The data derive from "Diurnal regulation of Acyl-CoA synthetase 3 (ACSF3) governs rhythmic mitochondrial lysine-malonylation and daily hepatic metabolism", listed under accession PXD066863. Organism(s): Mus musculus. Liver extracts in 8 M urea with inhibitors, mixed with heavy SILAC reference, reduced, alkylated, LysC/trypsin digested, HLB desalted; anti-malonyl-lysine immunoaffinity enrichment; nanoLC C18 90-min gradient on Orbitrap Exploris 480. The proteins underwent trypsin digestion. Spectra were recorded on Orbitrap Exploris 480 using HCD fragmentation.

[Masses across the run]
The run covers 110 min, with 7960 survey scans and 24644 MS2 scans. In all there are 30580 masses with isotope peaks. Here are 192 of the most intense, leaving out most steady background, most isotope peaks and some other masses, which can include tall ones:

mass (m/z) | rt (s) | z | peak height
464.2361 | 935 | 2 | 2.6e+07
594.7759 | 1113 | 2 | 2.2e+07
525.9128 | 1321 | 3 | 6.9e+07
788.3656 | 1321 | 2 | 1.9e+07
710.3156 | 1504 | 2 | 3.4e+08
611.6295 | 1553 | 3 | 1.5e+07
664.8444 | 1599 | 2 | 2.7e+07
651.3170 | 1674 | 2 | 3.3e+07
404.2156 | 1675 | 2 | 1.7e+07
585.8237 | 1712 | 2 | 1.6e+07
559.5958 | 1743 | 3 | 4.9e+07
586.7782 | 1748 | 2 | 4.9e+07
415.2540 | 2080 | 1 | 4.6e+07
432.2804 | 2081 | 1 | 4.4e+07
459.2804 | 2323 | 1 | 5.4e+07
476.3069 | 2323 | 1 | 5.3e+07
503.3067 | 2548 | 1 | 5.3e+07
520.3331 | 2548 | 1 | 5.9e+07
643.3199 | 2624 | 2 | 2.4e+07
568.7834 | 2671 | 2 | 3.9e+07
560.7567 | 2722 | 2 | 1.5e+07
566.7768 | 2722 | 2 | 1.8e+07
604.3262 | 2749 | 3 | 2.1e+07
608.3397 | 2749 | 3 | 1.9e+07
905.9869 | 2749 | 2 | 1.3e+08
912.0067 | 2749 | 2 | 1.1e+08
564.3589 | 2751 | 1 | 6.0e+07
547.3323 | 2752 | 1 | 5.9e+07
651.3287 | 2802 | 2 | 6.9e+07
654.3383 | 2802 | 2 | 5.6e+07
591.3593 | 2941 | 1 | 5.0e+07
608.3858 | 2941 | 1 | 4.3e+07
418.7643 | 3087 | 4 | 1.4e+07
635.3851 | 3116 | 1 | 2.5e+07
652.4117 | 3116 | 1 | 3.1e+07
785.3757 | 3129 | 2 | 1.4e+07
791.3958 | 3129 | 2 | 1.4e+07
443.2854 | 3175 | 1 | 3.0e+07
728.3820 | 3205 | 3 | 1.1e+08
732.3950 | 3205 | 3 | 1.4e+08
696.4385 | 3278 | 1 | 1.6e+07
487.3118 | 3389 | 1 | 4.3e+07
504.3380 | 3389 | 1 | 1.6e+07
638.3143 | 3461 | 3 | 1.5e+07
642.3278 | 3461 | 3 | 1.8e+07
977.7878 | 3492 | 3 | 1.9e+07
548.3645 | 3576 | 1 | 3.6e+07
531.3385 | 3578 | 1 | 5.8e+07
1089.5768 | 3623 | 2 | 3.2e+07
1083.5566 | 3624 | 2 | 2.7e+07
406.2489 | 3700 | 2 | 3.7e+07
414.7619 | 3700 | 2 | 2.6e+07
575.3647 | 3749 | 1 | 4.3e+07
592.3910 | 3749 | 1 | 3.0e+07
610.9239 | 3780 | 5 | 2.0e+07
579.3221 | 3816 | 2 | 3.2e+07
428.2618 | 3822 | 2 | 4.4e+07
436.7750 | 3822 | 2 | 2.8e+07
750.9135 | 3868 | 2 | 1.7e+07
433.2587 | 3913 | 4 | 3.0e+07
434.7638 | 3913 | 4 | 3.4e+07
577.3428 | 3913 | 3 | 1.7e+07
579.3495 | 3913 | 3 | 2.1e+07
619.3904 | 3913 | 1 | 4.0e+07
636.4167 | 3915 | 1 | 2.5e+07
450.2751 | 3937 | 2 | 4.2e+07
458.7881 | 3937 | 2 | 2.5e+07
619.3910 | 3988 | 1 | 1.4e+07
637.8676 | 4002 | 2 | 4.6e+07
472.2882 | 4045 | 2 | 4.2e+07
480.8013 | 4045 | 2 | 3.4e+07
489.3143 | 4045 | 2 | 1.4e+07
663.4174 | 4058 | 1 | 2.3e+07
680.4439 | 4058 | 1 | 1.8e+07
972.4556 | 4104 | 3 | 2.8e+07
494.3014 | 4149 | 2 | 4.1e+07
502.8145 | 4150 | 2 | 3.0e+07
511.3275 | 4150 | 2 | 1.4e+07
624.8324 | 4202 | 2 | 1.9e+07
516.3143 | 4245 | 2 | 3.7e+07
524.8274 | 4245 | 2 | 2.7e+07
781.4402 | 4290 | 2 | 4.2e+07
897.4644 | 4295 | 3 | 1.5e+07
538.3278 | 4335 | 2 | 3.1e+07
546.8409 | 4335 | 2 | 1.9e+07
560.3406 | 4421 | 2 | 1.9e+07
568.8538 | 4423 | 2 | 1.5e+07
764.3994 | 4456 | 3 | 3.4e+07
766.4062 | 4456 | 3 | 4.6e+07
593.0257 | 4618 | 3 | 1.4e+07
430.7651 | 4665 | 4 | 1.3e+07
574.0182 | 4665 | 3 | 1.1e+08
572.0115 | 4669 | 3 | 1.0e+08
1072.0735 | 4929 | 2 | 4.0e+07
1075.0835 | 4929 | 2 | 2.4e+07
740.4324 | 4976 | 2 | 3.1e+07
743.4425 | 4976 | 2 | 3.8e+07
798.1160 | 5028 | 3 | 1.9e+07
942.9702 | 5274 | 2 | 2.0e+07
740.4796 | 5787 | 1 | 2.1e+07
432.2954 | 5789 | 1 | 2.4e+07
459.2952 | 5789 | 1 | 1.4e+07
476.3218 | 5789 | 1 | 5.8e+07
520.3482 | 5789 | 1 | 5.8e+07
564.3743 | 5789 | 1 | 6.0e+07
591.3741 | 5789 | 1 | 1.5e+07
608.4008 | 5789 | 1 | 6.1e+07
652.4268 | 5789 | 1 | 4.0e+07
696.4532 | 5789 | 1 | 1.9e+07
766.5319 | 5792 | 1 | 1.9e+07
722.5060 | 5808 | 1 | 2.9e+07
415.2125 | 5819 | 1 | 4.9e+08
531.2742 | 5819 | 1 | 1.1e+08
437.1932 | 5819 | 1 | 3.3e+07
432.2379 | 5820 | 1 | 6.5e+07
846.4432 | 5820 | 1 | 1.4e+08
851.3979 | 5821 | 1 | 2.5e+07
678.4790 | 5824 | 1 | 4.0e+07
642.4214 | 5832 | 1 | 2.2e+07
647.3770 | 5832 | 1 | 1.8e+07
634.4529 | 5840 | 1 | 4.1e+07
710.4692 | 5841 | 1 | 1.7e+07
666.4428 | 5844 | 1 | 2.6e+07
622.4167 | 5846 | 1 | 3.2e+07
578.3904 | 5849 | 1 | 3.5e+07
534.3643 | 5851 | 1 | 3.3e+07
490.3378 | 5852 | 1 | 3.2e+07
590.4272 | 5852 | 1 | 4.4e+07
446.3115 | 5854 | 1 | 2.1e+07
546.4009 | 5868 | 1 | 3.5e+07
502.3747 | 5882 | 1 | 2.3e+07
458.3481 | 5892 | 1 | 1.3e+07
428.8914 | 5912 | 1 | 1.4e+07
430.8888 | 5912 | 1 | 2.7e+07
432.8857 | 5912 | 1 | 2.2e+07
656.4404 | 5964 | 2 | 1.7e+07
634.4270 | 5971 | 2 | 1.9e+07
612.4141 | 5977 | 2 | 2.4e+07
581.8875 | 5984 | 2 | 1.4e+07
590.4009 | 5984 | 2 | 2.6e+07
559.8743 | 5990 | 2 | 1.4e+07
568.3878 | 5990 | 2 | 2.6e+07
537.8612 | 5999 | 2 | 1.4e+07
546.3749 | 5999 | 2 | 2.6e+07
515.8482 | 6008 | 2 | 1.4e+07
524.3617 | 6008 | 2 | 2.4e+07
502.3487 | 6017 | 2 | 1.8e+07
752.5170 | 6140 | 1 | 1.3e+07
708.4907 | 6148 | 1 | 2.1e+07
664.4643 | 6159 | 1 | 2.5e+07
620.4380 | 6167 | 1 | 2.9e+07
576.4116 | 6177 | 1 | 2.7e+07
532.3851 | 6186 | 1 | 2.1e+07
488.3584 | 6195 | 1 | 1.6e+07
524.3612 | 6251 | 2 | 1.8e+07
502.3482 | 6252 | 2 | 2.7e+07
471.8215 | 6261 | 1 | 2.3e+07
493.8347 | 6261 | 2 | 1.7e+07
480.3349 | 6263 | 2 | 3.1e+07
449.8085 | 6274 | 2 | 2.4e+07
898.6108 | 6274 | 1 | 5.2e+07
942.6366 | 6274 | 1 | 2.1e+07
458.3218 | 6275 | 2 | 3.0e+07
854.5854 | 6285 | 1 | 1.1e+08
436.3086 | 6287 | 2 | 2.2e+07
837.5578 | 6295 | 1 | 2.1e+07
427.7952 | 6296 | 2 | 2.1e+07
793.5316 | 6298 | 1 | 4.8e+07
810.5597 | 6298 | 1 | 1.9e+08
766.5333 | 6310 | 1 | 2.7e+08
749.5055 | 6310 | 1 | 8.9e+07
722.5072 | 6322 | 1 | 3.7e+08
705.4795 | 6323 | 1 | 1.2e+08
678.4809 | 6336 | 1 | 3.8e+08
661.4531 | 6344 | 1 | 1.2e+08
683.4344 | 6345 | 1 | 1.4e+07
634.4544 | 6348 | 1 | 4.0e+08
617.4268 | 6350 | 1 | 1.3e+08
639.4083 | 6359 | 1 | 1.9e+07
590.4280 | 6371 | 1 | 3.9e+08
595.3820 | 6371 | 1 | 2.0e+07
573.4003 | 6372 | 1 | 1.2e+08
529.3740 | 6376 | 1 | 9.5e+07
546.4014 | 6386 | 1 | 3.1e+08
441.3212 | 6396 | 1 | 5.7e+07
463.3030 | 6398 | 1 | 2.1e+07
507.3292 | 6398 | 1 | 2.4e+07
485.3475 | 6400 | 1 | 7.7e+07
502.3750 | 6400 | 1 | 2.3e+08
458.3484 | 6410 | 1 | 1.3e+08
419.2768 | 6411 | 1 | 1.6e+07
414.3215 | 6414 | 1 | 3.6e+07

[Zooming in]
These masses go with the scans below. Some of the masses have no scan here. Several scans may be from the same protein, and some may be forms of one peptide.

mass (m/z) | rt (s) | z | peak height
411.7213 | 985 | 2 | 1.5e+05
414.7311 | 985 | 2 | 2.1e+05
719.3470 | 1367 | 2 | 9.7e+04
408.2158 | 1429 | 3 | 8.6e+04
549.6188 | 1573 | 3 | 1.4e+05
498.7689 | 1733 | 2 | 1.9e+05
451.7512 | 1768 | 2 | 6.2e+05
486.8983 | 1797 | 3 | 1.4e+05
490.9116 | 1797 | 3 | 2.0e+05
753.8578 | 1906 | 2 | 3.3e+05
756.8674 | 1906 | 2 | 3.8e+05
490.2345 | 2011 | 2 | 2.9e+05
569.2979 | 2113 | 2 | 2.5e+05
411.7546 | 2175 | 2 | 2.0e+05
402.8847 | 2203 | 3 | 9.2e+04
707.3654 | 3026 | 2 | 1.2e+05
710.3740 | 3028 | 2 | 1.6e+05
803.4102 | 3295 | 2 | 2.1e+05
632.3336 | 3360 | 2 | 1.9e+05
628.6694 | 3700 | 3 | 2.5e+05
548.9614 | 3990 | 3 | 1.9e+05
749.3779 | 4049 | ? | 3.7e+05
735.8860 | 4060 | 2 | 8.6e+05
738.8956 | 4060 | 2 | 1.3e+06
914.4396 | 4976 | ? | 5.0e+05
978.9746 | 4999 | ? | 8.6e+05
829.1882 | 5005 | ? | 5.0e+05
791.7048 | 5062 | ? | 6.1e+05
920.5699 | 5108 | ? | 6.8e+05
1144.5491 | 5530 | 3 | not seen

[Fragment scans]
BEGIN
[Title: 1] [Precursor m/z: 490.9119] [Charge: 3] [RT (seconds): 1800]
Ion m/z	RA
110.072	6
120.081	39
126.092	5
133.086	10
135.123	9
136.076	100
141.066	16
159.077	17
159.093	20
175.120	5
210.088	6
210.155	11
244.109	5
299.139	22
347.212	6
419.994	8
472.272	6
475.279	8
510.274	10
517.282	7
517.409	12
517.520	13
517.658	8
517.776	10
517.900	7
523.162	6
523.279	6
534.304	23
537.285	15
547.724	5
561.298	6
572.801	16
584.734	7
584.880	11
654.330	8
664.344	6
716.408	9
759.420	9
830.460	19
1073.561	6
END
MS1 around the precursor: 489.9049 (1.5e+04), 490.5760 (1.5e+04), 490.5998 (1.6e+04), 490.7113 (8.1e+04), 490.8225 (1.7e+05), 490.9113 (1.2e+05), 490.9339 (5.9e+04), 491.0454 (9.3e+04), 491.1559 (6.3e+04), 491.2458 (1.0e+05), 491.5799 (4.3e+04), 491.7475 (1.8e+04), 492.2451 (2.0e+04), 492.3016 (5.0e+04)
Annotated peaks:
y2	210.155
y3	347.212
y4	510.274
y6	759.420
y7	830.460
y9	1073.561
y9^2+	537.285
y10^2+	572.801
y11^2+	654.330
y1-18	135.123
a2	299.139
internal-GW	244.109
imm. H	110.072
imm. Y	136.076
imm. W	159.093
Potential peptides:
1. YYAGWADK[Label:13C(6)]YHGK[Label:13C(6)] (secure)

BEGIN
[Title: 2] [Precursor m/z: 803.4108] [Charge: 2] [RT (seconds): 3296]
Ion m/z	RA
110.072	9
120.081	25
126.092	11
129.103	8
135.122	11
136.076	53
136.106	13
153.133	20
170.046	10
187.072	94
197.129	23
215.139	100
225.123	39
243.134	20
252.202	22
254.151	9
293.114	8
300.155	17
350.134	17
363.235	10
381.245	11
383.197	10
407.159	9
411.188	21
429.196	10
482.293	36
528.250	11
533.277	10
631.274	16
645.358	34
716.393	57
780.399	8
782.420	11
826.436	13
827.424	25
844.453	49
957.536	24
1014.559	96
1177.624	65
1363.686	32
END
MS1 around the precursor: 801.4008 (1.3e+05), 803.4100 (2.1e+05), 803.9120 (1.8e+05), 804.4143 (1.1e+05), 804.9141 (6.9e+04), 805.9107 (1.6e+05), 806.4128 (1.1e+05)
Annotated peaks:
y1	153.133
y2	252.202
y3	381.245
y4	482.293
y5	645.358
y6	716.393
y7	844.453
y8	957.536
y9	1014.559
y10	1177.624
y12	1363.686
b2	243.134
b3	300.155
b4	429.196
y1-18	135.122
y1-17	136.106
y3-18	363.235
y7-18	826.436
y7-17	827.424
b2-18	225.123
b4-18	411.188
b6-18	631.274
a2	215.139
internal-GE	187.072
internal-EY	293.114
internal-GEY	350.134
internal-GEYG	407.159
imm. Y	136.076
Potential peptides:
1. ELGEYGLQAYTEVK[Label:13C(6)] (secure)

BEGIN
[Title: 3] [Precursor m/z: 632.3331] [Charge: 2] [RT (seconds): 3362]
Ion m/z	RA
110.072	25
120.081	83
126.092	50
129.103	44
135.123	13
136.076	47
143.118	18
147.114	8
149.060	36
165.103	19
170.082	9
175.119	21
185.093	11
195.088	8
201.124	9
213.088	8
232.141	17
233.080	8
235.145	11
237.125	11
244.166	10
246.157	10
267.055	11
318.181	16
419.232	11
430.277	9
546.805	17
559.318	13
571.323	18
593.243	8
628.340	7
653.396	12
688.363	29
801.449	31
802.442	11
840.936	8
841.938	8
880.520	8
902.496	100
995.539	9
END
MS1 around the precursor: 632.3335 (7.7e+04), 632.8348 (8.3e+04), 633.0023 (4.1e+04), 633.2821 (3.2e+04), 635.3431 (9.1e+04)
Annotated peaks:
y1	175.119
y2	232.141
y4	430.277
y5	559.318
y6	688.363
y7	801.449
y8	902.496
imm. F	120.081
Potential peptides:
1. FK[Malonyl]TIEEVVGR (secure)

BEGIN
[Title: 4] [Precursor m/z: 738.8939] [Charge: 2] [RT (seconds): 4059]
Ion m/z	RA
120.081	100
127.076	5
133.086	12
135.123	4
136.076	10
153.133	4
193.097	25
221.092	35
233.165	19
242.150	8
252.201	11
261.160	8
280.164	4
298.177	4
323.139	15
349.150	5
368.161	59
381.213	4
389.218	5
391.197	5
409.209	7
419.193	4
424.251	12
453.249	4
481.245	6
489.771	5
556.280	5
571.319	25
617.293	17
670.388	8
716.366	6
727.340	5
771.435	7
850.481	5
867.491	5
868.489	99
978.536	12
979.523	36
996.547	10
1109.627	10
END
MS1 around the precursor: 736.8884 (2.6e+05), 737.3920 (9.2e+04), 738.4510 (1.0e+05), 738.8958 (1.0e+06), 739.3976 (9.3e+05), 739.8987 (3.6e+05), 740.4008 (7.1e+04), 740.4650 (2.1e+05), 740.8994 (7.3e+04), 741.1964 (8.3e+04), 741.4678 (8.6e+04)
Annotated peaks:
y1	153.133
y2	252.201
y4	424.251
y5	571.319
y6	670.388
y7	771.435
y8	868.489
y9	996.547
y10	1109.627
b2	221.092
b3	368.161
b4	481.245
y1-18	135.123
y8-18	850.481
y9-18	978.536
y9-17	979.523
y9-18^2+	489.771
a2	193.097
a4	453.249
internal-FI-28	233.165
internal-IQ	242.150
internal-FI	261.160
internal-PTV-18	280.164
internal-PTV	298.177
internal-FIQ	389.218
internal-VFGD	419.193
internal-PTVFGD	617.293
imm. F	120.081
imm. Y	136.076
Potential peptides:
1. GYFIQPTVFGDVK[Label:13C(6)] (secure)

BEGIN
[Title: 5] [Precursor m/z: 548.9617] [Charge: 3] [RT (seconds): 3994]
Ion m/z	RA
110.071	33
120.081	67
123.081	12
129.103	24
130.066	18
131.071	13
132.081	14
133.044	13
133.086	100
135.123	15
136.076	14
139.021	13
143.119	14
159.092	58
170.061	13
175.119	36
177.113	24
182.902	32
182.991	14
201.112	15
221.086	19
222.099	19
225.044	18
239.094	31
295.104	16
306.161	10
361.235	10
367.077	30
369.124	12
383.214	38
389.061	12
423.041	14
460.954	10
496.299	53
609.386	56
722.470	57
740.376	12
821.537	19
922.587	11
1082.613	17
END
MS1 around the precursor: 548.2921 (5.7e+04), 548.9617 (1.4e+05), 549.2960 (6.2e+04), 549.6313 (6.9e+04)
Annotated peaks:
y1	175.119
y3	383.214
y4	496.299
y5	609.386
y6	722.470
y7	821.537
y8	922.587
y9	1082.613
a2	306.161
imm. H	110.071
imm. F	120.081
imm. C(cam)	133.044
imm. W	159.092
Potential peptides:
1. WFTQC[Carbamidomethyl]TVLLIAHR (secure)

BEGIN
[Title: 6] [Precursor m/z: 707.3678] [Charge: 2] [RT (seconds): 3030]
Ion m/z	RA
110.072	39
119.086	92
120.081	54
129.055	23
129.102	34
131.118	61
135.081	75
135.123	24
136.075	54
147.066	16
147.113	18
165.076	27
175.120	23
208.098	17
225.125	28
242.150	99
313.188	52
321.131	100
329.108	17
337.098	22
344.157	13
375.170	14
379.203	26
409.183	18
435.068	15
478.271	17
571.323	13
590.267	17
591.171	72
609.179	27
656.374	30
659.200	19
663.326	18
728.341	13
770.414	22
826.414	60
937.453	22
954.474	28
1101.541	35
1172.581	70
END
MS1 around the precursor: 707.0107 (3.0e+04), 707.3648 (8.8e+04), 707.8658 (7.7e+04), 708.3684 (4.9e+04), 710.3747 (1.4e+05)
Annotated peaks:
y1	147.113
y3	379.203
y4	478.271
y7	826.414
y8	954.474
y9	1101.541
y10	1172.581
b2	242.150
b3	313.188
y1-18	129.102
y8-17	937.453
b2-17	225.125
imm. F	120.081
imm. Y	136.075
Potential peptides:
1. LQAFQGYQVTMK (probable)

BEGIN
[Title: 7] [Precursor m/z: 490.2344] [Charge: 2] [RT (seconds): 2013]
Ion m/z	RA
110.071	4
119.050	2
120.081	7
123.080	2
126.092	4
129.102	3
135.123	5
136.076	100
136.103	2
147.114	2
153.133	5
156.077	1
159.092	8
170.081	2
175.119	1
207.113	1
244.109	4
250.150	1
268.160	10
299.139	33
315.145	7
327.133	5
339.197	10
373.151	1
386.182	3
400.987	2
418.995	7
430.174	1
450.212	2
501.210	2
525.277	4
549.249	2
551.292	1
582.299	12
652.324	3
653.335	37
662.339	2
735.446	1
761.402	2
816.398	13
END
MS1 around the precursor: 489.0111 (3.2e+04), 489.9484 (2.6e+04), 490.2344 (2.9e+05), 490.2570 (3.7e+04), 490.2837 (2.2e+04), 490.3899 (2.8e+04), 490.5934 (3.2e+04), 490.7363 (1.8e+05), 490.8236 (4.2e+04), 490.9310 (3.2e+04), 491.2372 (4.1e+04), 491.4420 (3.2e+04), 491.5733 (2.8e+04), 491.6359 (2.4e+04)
Compared with scan 1, the neutral mass is about 491.26 Da lighter. Moved by the same mass: that scan's y6 to 268.160 (y2 here), y7 to 339.197 (y3 here), y9 to 582.299 (y5 here).
Annotated peaks:
y1	153.133
y2	268.160
y3	339.197
y4	525.277
y5	582.299
y6	653.335
y7	816.398
b2	327.133
y1-18	135.123
y2-18	250.150
a2	299.139
internal-GW	244.109
internal-AGW	315.145
internal-WAD	373.151
internal-AGWA	386.182
internal-GWAD	430.174
imm. Y	136.076
imm. W	159.092
Potential peptides:
1. YYAGWADK[Label:13C(6)] (secure)

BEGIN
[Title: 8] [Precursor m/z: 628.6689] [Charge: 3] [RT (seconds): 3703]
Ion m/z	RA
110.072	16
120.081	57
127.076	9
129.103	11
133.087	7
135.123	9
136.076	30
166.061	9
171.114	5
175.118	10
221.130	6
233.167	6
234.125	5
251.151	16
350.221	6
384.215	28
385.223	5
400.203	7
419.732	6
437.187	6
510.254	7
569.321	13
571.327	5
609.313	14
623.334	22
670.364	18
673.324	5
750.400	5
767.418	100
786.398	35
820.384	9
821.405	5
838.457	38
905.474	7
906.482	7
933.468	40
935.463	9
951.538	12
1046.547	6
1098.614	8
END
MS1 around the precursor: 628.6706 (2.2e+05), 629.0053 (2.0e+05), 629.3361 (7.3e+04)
Annotated peaks:
y1	175.118
y5	569.321
y6	670.364
y7	767.418
y7^2+	384.215
y8	838.457
y8^2+	419.732
y9	951.538
y10	1098.614
b2	251.151
b3	350.221
b4	510.254
b5	623.334
b6	786.398
b7	933.468
b8	1046.547
y7-17	750.400
a7	905.474
internal-C[Carbamidomethyl]LY	437.187
imm. H	110.072
imm. F	120.081
imm. Y	136.076
a7 M+1	906.482
Potential peptides:
1. IHVC[Carbamidomethyl]LYFIAPTGHSLR (secure)

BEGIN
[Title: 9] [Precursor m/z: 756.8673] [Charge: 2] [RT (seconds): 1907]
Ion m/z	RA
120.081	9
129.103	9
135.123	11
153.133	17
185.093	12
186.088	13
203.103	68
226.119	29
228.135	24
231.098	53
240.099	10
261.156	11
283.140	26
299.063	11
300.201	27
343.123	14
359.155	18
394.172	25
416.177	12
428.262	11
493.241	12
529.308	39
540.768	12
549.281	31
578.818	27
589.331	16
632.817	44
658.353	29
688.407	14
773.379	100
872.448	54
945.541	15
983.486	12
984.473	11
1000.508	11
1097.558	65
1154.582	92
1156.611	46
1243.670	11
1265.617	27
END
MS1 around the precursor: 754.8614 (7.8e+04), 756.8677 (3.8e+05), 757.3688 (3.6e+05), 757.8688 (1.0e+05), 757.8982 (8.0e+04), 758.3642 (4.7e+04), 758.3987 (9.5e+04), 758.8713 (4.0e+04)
Annotated peaks:
y1	153.133
y2	300.201
y3	428.262
y4	529.308
y5	658.353
y6	773.379
y7	872.448
y8	1000.508
y9	1097.558
y9^2+	549.281
y10	1154.582
b2	231.098
b3	359.155
b4	416.177
y1-18	135.123
y8-17	983.486
y9-17^2+	540.768
y11-17	1265.617
y11-18^2+	632.817
a2	203.103
internal-QG	186.088
internal-PQ	226.119
internal-QV	228.135
internal-QGP	283.140
imm. F	120.081
Potential peptides:
1. TEQGPQVDETQFK[Label:13C(6)] (secure)

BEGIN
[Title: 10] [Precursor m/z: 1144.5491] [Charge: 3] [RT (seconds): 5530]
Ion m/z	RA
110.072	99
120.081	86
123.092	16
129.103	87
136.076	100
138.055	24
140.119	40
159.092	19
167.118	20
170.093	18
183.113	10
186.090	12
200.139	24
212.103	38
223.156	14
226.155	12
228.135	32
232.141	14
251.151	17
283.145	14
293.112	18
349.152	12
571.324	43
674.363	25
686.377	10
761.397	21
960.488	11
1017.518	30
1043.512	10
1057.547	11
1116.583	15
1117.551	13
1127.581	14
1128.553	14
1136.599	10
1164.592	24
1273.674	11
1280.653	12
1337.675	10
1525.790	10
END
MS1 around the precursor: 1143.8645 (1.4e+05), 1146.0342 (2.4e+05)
Annotated peaks:
y6	674.363
y7	761.397
y9	960.488
y10	1017.518
y11	1164.592
b2	186.090
b3	349.152
b11	1117.551
b10-17	1043.512
imm. F	120.081
imm. Y	136.076
imm. W	159.092
Potential peptides:
1. ANYLSQALQAGTVWINC[Carbamidomethyl]YDVFGAQSPFGGYK[Label:13C(6)] (probable)

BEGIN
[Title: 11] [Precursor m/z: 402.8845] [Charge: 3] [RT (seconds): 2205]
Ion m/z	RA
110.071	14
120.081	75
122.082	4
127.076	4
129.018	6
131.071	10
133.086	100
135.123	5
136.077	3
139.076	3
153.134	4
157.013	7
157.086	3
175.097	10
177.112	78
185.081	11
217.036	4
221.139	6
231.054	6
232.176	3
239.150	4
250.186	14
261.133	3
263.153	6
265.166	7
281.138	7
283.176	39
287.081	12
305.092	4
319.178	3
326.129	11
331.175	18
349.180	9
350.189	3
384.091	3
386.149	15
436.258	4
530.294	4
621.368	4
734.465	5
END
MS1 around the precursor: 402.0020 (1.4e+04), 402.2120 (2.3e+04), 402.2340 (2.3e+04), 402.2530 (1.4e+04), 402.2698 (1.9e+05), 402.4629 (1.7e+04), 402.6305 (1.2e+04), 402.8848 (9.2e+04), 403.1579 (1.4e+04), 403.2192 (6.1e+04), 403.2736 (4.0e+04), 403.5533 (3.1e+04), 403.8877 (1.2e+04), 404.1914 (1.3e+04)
Annotated peaks:
y1	153.134
y2	250.186
y6	621.368
y7	734.465
y8^2+	436.258
y10^2+	530.294
y1-18	135.123
y2-18	232.176
internal-GMH	326.129
imm. H	110.071
imm. F	120.081
Potential peptides:
1. FGMHLQAATPK[Label:13C(6)] (probable)

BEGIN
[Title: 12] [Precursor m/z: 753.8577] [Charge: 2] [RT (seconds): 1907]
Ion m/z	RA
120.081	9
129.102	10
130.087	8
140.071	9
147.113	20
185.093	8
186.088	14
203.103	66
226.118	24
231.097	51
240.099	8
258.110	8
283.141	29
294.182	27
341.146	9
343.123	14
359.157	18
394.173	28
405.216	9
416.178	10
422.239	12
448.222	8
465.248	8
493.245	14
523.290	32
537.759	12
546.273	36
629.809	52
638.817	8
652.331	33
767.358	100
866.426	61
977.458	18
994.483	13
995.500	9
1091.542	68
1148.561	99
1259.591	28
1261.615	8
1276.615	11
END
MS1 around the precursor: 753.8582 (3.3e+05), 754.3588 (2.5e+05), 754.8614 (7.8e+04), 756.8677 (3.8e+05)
Relative to scan 9, the neutral mass is about 6.02 Da lighter. Recurring here: that scan's b2, b3 and b4. Shifted by that mass: scan 9's y1 to 147.113, y2 to 294.182, y3 to 422.239, y4 to 523.290, y5 to 652.331.
Annotated peaks:
y1	147.113
y2	294.182
y3	422.239
y4	523.290
y5	652.331
y6	767.358
y7	866.426
y8	994.483
y9	1091.542
y9^2+	546.273
y10	1148.561
y11	1276.615
y11^2+	638.817
b2	231.097
b3	359.157
b4	416.178
y1-18	129.102
y1-17	130.087
y3-17	405.216
y8-17	977.458
y9-17^2+	537.759
y11-17	1259.591
y11-18^2+	629.809
b3-18	341.146
a2	203.103
internal-QG	186.088
internal-PQ	226.118
internal-EQ-18	240.099
internal-EQ	258.110
internal-QGP	283.141
imm. F	120.081
Potential peptides:
1. TEQGPQVDETQFK (secure)

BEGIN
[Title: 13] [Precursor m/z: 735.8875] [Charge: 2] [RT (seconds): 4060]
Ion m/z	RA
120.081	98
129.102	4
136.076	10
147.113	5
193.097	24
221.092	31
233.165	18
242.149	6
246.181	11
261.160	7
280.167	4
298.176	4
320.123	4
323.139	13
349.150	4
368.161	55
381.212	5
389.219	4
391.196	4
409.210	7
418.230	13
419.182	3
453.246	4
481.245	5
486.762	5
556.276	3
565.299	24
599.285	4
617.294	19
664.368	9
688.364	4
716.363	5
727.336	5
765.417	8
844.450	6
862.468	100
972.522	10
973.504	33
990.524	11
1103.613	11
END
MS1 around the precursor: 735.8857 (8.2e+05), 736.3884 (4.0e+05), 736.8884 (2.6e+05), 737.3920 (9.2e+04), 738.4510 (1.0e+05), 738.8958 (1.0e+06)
Against scan 4, the neutral mass is about 6.01 Da lighter. Recurring here: that scan's b2, b3 and b4. Moved by the same mass: that scan's y2 to 246.181, y4 to 418.230, y5 to 565.299, y6 to 664.368, y7 to 765.417.
Annotated peaks:
y1	147.113
y2	246.181
y4	418.230
y5	565.299
y6	664.368
y7	765.417
y8	862.468
y9	990.524
y10	1103.613
b2	221.092
b3	368.161
b4	481.245
y1-18	129.102
y8-18	844.450
y9-18	972.522
y9-17	973.504
y9-18^2+	486.762
a2	193.097
internal-FI-28	233.165
internal-IQ	242.149
internal-FI	261.160
internal-PTV-18	280.167
internal-PTV	298.176
internal-FGD	320.123
internal-FIQ	389.219
internal-PTVFGD	617.294
imm. F	120.081
imm. Y	136.076
Potential peptides:
1. GYFIQPTVFGDVK (secure)

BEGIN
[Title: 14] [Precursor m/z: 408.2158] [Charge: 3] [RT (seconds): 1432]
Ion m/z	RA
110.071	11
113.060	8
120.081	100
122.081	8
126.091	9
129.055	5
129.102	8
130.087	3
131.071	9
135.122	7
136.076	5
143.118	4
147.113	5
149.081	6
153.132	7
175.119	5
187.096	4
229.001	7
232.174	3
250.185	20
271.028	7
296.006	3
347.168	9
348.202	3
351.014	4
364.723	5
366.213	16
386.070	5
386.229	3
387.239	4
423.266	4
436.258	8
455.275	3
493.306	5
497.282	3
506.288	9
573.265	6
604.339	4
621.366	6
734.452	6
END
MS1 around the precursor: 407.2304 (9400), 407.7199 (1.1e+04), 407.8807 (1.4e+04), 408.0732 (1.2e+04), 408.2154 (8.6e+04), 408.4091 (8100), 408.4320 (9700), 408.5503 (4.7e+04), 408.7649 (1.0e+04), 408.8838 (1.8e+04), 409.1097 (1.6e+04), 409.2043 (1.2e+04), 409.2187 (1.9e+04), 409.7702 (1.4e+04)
Against scan 11, the neutral mass is about 15.99 Da heavier. Recurring here: scan 11's y1, y2, y6, y7 and y8^2+.
Annotated peaks:
y1	153.132
y2	250.185
y5	493.306
y6	621.366
y7	734.452
y8^2+	436.258
y1-18	135.122
y2-18	232.174
y6-17	604.339
imm. H	110.071
imm. F	120.081
Potential peptides:
1. FGM[Oxidation]HLQAATPK[Label:13C(6)] (secure)

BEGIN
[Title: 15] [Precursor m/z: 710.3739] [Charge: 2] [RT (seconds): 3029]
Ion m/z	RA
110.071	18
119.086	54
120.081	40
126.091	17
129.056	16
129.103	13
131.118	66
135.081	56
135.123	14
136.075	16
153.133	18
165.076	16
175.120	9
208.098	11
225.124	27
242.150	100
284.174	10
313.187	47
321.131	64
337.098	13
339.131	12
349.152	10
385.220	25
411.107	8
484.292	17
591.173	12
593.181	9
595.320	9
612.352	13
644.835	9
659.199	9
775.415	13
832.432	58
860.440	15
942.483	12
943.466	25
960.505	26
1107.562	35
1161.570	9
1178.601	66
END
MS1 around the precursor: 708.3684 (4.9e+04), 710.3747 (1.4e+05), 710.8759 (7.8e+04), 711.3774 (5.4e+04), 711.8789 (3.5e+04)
Against scan 6, this peptide measures about 6.01 Da heavier. The peaks in common include that scan's b2 and b3. Shifted by that mass: scan 6's y3 to 385.220, y4 to 484.292, y7 to 832.432, y8 to 960.505, y9 to 1107.562.
Annotated peaks:
y1	153.133
y2	284.174
y3	385.220
y4	484.292
y5	612.352
y6	775.415
y7	832.432
y8	960.505
y9	1107.562
y10	1178.601
b2	242.150
b3	313.187
y1-18	135.123
y5-17	595.320
y8-18	942.483
y8-17	943.466
y10-17	1161.570
y11-18^2+	644.835
b2-17	225.124
internal-QGY	349.152
imm. F	120.081
imm. Y	136.075
Potential peptides:
1. LQAFQGYQVTMK[Label:13C(6)] (secure)

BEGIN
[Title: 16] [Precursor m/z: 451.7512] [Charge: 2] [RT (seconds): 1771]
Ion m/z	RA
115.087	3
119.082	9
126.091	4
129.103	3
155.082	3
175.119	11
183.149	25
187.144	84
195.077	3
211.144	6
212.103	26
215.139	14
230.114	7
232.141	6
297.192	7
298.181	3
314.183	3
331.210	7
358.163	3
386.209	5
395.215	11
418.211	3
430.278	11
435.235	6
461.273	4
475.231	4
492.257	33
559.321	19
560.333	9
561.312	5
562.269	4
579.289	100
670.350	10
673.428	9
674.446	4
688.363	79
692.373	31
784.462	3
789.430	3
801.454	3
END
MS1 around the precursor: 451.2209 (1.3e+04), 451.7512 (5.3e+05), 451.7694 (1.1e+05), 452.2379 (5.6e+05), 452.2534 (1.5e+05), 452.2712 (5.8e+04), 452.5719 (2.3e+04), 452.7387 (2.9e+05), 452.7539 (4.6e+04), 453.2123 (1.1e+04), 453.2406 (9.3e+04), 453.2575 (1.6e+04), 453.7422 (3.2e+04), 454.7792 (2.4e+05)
Relative to scan 3, the neutral mass is about 361.16 Da lighter. The peaks in common include that scan's y1, y2, y4, y5, y6 and y7.
Annotated peaks:
y1	175.119
y2	232.141
y3	331.210
y4	430.278
y5	559.321
y6	688.363
y7	801.454
b2	215.139
y3-17	314.183
y6-18	670.350
a2	187.144
internal-EEV	358.163
Potential peptides:
1. TIEEVVGR (secure)
Likely co-fragmented peptide: GGPLSGPYR (2+, m/z 452.24): b3 212.103, y3 435.235, y4 492.257, y5 579.289, y6 692.373, y7 789.430

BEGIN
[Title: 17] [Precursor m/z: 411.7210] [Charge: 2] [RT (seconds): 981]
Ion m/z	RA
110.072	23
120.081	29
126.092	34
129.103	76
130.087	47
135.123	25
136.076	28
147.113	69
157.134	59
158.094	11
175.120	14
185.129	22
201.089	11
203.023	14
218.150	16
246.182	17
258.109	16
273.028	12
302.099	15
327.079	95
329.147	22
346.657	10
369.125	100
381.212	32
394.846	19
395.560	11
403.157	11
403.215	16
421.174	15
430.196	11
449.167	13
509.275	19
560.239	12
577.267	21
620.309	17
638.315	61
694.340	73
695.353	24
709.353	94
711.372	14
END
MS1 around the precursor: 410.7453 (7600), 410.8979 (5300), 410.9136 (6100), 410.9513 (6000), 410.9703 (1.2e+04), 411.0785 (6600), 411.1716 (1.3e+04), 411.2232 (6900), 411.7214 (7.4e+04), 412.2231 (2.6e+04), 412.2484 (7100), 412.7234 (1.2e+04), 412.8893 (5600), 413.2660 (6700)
Annotated peaks:
y1	147.113
y2	218.150
y3	381.212
y4	509.275
y5	638.315
y6	709.353
b2	185.129
y1-18	129.103
y1-17	130.087
y5-18	620.309
a2	157.134
internal-AEQ	329.147
internal-EQY	421.174
imm. Y	136.076
Potential peptides:
1. LAEQYAK (secure)

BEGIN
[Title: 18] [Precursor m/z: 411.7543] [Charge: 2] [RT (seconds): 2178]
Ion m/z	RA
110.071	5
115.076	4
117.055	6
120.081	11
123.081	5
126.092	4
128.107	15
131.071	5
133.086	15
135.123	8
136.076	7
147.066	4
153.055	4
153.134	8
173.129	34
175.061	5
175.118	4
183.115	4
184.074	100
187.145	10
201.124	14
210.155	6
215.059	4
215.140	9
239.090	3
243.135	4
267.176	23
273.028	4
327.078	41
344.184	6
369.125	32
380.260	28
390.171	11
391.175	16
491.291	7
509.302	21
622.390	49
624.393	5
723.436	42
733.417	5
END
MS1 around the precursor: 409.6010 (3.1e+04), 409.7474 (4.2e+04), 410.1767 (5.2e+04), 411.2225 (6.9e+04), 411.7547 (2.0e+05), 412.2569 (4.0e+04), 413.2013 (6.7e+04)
Annotated peaks:
y1	153.134
y2	210.155
y3	267.176
y4	380.260
y5	509.302
y6	622.390
y7	723.436
b2	201.124
y1-18	135.123
y5-18	491.291
b2-18	183.115
a2	173.129
internal-TL-28	187.145
internal-TL	215.140
internal-LE	243.135
internal-TLE	344.184
Potential peptides:
1. VTLELGGK[Label:13C(6)] (secure)

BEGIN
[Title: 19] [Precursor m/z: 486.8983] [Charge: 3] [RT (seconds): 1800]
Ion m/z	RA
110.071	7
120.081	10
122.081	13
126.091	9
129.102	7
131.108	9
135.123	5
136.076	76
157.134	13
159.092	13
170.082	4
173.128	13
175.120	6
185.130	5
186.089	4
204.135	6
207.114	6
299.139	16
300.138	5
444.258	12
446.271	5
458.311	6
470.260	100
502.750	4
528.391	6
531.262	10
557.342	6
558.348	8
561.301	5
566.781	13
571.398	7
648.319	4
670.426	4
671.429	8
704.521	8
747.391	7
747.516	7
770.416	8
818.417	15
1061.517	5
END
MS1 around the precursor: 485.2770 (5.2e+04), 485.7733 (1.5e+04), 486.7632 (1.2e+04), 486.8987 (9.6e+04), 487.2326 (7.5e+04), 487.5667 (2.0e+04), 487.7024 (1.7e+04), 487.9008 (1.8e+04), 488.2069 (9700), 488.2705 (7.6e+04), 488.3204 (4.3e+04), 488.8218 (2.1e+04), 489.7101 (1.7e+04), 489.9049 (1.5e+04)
Relative to scan 1, the neutral mass is about 12.04 Da lighter. Shifted by that mass, divided by the ion's charge: scan 1's y7 to 818.417, y9 to 1061.517, y9^2+ to 531.262, y10^2+ to 566.781, y11^2+ to 648.319.
Annotated peaks:
y2	204.135
y7	818.417
y8^2+	502.750
y9	1061.517
y9^2+	531.262
y10^2+	566.781
y11^2+	648.319
y1-18	129.102
a2	299.139
imm. H	110.071
imm. Y	136.076
imm. W	159.092
Potential peptides:
1. YYAGWADKYHGK (secure)

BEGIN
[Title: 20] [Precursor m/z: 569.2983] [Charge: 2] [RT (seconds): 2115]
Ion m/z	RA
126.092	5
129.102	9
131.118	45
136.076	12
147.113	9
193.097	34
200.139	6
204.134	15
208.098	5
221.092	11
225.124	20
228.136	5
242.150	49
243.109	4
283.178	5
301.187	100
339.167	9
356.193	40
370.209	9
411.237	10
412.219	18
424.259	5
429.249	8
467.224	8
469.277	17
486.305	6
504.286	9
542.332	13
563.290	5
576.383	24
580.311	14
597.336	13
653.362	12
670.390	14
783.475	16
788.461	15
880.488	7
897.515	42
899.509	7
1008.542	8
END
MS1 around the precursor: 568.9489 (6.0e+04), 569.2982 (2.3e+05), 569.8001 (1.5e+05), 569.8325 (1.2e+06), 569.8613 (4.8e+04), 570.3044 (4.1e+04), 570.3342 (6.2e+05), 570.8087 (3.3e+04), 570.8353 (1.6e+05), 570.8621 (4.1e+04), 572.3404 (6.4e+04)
Annotated peaks:
y5	576.383
y7	788.461
b2	221.092
y8-18	899.509
a2	193.097
imm. Y	136.076
Potential peptides:
1. GYEPDPNIVK[Label:13C(6)] (uncertain)

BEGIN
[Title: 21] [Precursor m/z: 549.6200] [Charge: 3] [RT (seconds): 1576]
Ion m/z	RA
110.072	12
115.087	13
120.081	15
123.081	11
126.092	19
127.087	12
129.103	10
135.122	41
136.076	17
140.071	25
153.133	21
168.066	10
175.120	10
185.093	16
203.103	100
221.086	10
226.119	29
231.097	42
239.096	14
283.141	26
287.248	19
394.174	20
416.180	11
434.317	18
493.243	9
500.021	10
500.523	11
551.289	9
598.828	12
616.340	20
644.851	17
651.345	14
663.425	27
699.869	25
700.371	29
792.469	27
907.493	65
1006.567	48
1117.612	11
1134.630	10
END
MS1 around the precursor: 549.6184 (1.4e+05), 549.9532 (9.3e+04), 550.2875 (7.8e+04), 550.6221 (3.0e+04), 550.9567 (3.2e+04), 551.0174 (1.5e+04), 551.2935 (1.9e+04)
Relative to scan 9, this peptide measures about 134.12 Da heavier. Recurring here: scan 9's b2, b4 and y1. Shifted by that mass: that scan's y2 to 434.317 (y3 here), y4 to 663.425 (y5 here), y5 to 792.469 (y6 here), y6 to 907.493 (y7 here), y7 to 1006.567 (y8 here).
Annotated peaks:
y1	153.133
y2	287.248
y3	434.317
y5	663.425
y6	792.469
y7	907.493
y8	1006.567
y9	1134.630
y10^2+	616.340
y11^2+	644.851
b2	231.097
b4	416.180
y1-18	135.122
y12-18^2+	699.869
y12-17^2+	700.371
a2	203.103
internal-PQ	226.119
internal-QGP	283.141
imm. F	120.081
Potential peptides:
1. TEQGPQVDETQFK[Label:13C(6)]K[Label:13C(6)] (secure)

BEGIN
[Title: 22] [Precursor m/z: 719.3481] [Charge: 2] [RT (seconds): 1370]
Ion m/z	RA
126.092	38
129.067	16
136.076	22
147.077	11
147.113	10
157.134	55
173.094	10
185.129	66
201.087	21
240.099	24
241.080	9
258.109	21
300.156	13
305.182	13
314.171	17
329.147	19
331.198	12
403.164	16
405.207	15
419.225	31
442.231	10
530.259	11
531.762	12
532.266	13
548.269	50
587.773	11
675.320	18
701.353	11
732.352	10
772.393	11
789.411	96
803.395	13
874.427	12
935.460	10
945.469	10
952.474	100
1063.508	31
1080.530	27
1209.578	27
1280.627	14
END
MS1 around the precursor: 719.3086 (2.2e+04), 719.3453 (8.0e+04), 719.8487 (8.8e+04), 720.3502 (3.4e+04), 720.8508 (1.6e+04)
Annotated peaks:
y1	147.113
y3	305.182
y4	419.225
y5	548.269
b2	185.129
b3	314.171
b4	442.231
y5-18	530.259
a2	157.134
internal-AEQ	329.147
imm. Y	136.076
Potential peptides:
1. LAEQYAK[Malonyl]ENGTK (secure)

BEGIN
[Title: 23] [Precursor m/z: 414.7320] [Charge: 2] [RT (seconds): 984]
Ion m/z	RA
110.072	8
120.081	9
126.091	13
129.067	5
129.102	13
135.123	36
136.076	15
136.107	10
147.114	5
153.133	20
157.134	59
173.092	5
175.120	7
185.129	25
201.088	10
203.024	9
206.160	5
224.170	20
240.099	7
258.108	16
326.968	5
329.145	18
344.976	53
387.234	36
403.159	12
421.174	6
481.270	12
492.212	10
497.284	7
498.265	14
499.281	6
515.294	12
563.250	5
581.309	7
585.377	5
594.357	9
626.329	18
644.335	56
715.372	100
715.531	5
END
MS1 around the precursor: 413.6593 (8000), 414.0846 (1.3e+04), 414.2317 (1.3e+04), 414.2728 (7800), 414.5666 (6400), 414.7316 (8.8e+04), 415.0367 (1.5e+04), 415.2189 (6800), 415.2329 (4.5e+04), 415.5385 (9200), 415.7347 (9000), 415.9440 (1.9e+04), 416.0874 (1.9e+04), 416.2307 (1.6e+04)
Compared with scan 17, the neutral mass is about 6.02 Da heavier. Shared peaks include that scan's b2. Moved by the same mass: that scan's y1 to 153.133, y2 to 224.170, y3 to 387.234, y4 to 515.294, y5 to 644.335.
Annotated peaks:
y1	153.133
y2	224.170
y3	387.234
y4	515.294
y5	644.335
y6	715.372
b2	185.129
y1-18	135.123
y1-17	136.107
y2-18	206.160
y4-18	497.284
y4-17	498.265
y5-18	626.329
a2	157.134
internal-AE-28	173.092
internal-AE	201.088
internal-EQ-18	240.099
internal-EQ	258.108
internal-AEQ	329.145
internal-EQY-18	403.159
internal-EQY	421.174
internal-AEQY	492.212
imm. Y	136.076
Potential peptides:
1. LAEQYAK[Label:13C(6)] (secure)

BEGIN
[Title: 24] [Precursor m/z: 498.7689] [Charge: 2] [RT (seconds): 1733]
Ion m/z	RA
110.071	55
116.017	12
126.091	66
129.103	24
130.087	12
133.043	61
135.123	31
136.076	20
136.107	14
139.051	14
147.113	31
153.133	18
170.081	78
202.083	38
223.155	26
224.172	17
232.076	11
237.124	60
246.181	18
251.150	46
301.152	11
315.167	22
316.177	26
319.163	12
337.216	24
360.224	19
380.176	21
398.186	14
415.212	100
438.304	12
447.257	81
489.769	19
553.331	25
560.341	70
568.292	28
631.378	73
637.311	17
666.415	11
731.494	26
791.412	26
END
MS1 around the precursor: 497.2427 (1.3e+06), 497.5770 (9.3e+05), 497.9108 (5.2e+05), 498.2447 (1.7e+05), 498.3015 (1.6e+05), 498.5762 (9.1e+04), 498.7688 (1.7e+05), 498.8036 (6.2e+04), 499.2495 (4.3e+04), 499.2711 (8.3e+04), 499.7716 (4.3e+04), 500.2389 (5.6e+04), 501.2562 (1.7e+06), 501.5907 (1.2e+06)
Annotated peaks:
y1	153.133
y2	224.172
y4	438.304
y5	553.331
y6	666.415
y1-18	135.123
y1-17	136.107
precursor-18^2+	489.769
Potential peptides:
1. QSDLDTLAK[Label:13C(6)] (probable)

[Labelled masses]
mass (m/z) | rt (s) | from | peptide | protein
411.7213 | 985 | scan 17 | LAEQYAK | Otc
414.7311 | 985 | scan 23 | LAEQYAK[Label:13C(6)] | Otc
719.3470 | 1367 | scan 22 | LAEQYAK[Malonyl]ENGTK | Otc
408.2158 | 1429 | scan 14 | FGM[Oxidation]HLQAATPK[Label:13C(6)] | Otc
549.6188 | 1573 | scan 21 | TEQGPQVDETQFK[Label:13C(6)]K[Label:13C(6)] | Aldh2
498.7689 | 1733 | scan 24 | QSDLDTLAK[Label:13C(6)] | Otc
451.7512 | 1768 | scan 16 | TIEEVVGR | Aldh2
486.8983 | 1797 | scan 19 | YYAGWADKYHGK | Aldh2
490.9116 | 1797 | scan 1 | YYAGWADK[Label:13C(6)]YHGK[Label:13C(6)] | Aldh2
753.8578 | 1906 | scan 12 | TEQGPQVDETQFK | Aldh2
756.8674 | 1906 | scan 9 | TEQGPQVDETQFK[Label:13C(6)] | Aldh2
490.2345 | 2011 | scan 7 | YYAGWADK[Label:13C(6)] | Aldh2 (or a close relative)
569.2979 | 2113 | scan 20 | GYEPDPNIVK[Label:13C(6)] (only a guess) | Otc, if the peptide is right
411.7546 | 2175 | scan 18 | VTLELGGK[Label:13C(6)] | Aldh2 (or a close relative)
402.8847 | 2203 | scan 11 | FGMHLQAATPK[Label:13C(6)] | Otc
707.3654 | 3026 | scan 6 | LQAFQGYQVTMK | Otc
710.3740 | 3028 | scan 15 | LQAFQGYQVTMK[Label:13C(6)] | Otc
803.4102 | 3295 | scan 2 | ELGEYGLQAYTEVK[Label:13C(6)] | Aldh2
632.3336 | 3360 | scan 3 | FK[Malonyl]TIEEVVGR | Aldh2
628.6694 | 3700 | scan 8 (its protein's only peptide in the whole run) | IHVC[Carbamidomethyl]LYFIAPTGHSLR | Septin10 (rests on one peptide)
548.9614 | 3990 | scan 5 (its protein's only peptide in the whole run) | WFTQC[Carbamidomethyl]TVLLIAHR | Abcc6 (rests on one peptide)
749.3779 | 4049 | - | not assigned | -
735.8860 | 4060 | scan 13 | GYFIQPTVFGDVK | Aldh2
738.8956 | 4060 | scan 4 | GYFIQPTVFGDVK[Label:13C(6)] | Aldh2
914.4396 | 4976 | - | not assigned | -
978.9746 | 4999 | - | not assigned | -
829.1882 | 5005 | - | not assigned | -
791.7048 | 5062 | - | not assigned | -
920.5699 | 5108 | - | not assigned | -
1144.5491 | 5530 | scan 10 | ANYLSQALQAGTVWINC[Carbamidomethyl]YDVFGAQSPFGGYK[Label:13C(6)] | Aldh2

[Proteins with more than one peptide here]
- Scans 1, 2, 3, 4, 7, 9, 10, 12, 13, 16, 18, 19 and 21: 10 peptides of Aldehyde dehydrogenase, mitochondrial (Aldh2, P47738). These scans cover residues 150-161, 284-291, 358-371, 397-409, 429-438, 458-488 and 495-508 of its 519 residues. 2 of the peptides could also come from a close relative.
- Scans 6, 11, 14, 15, 17, 22, 23 and 24: 5 peptides of Ornithine transcarbamylase, mitochondrial (Otc, P11725). These scans cover residues 145-153, 211-221, 232-243 and 278-289 of its 354 residues. Scan 20 may belong here too.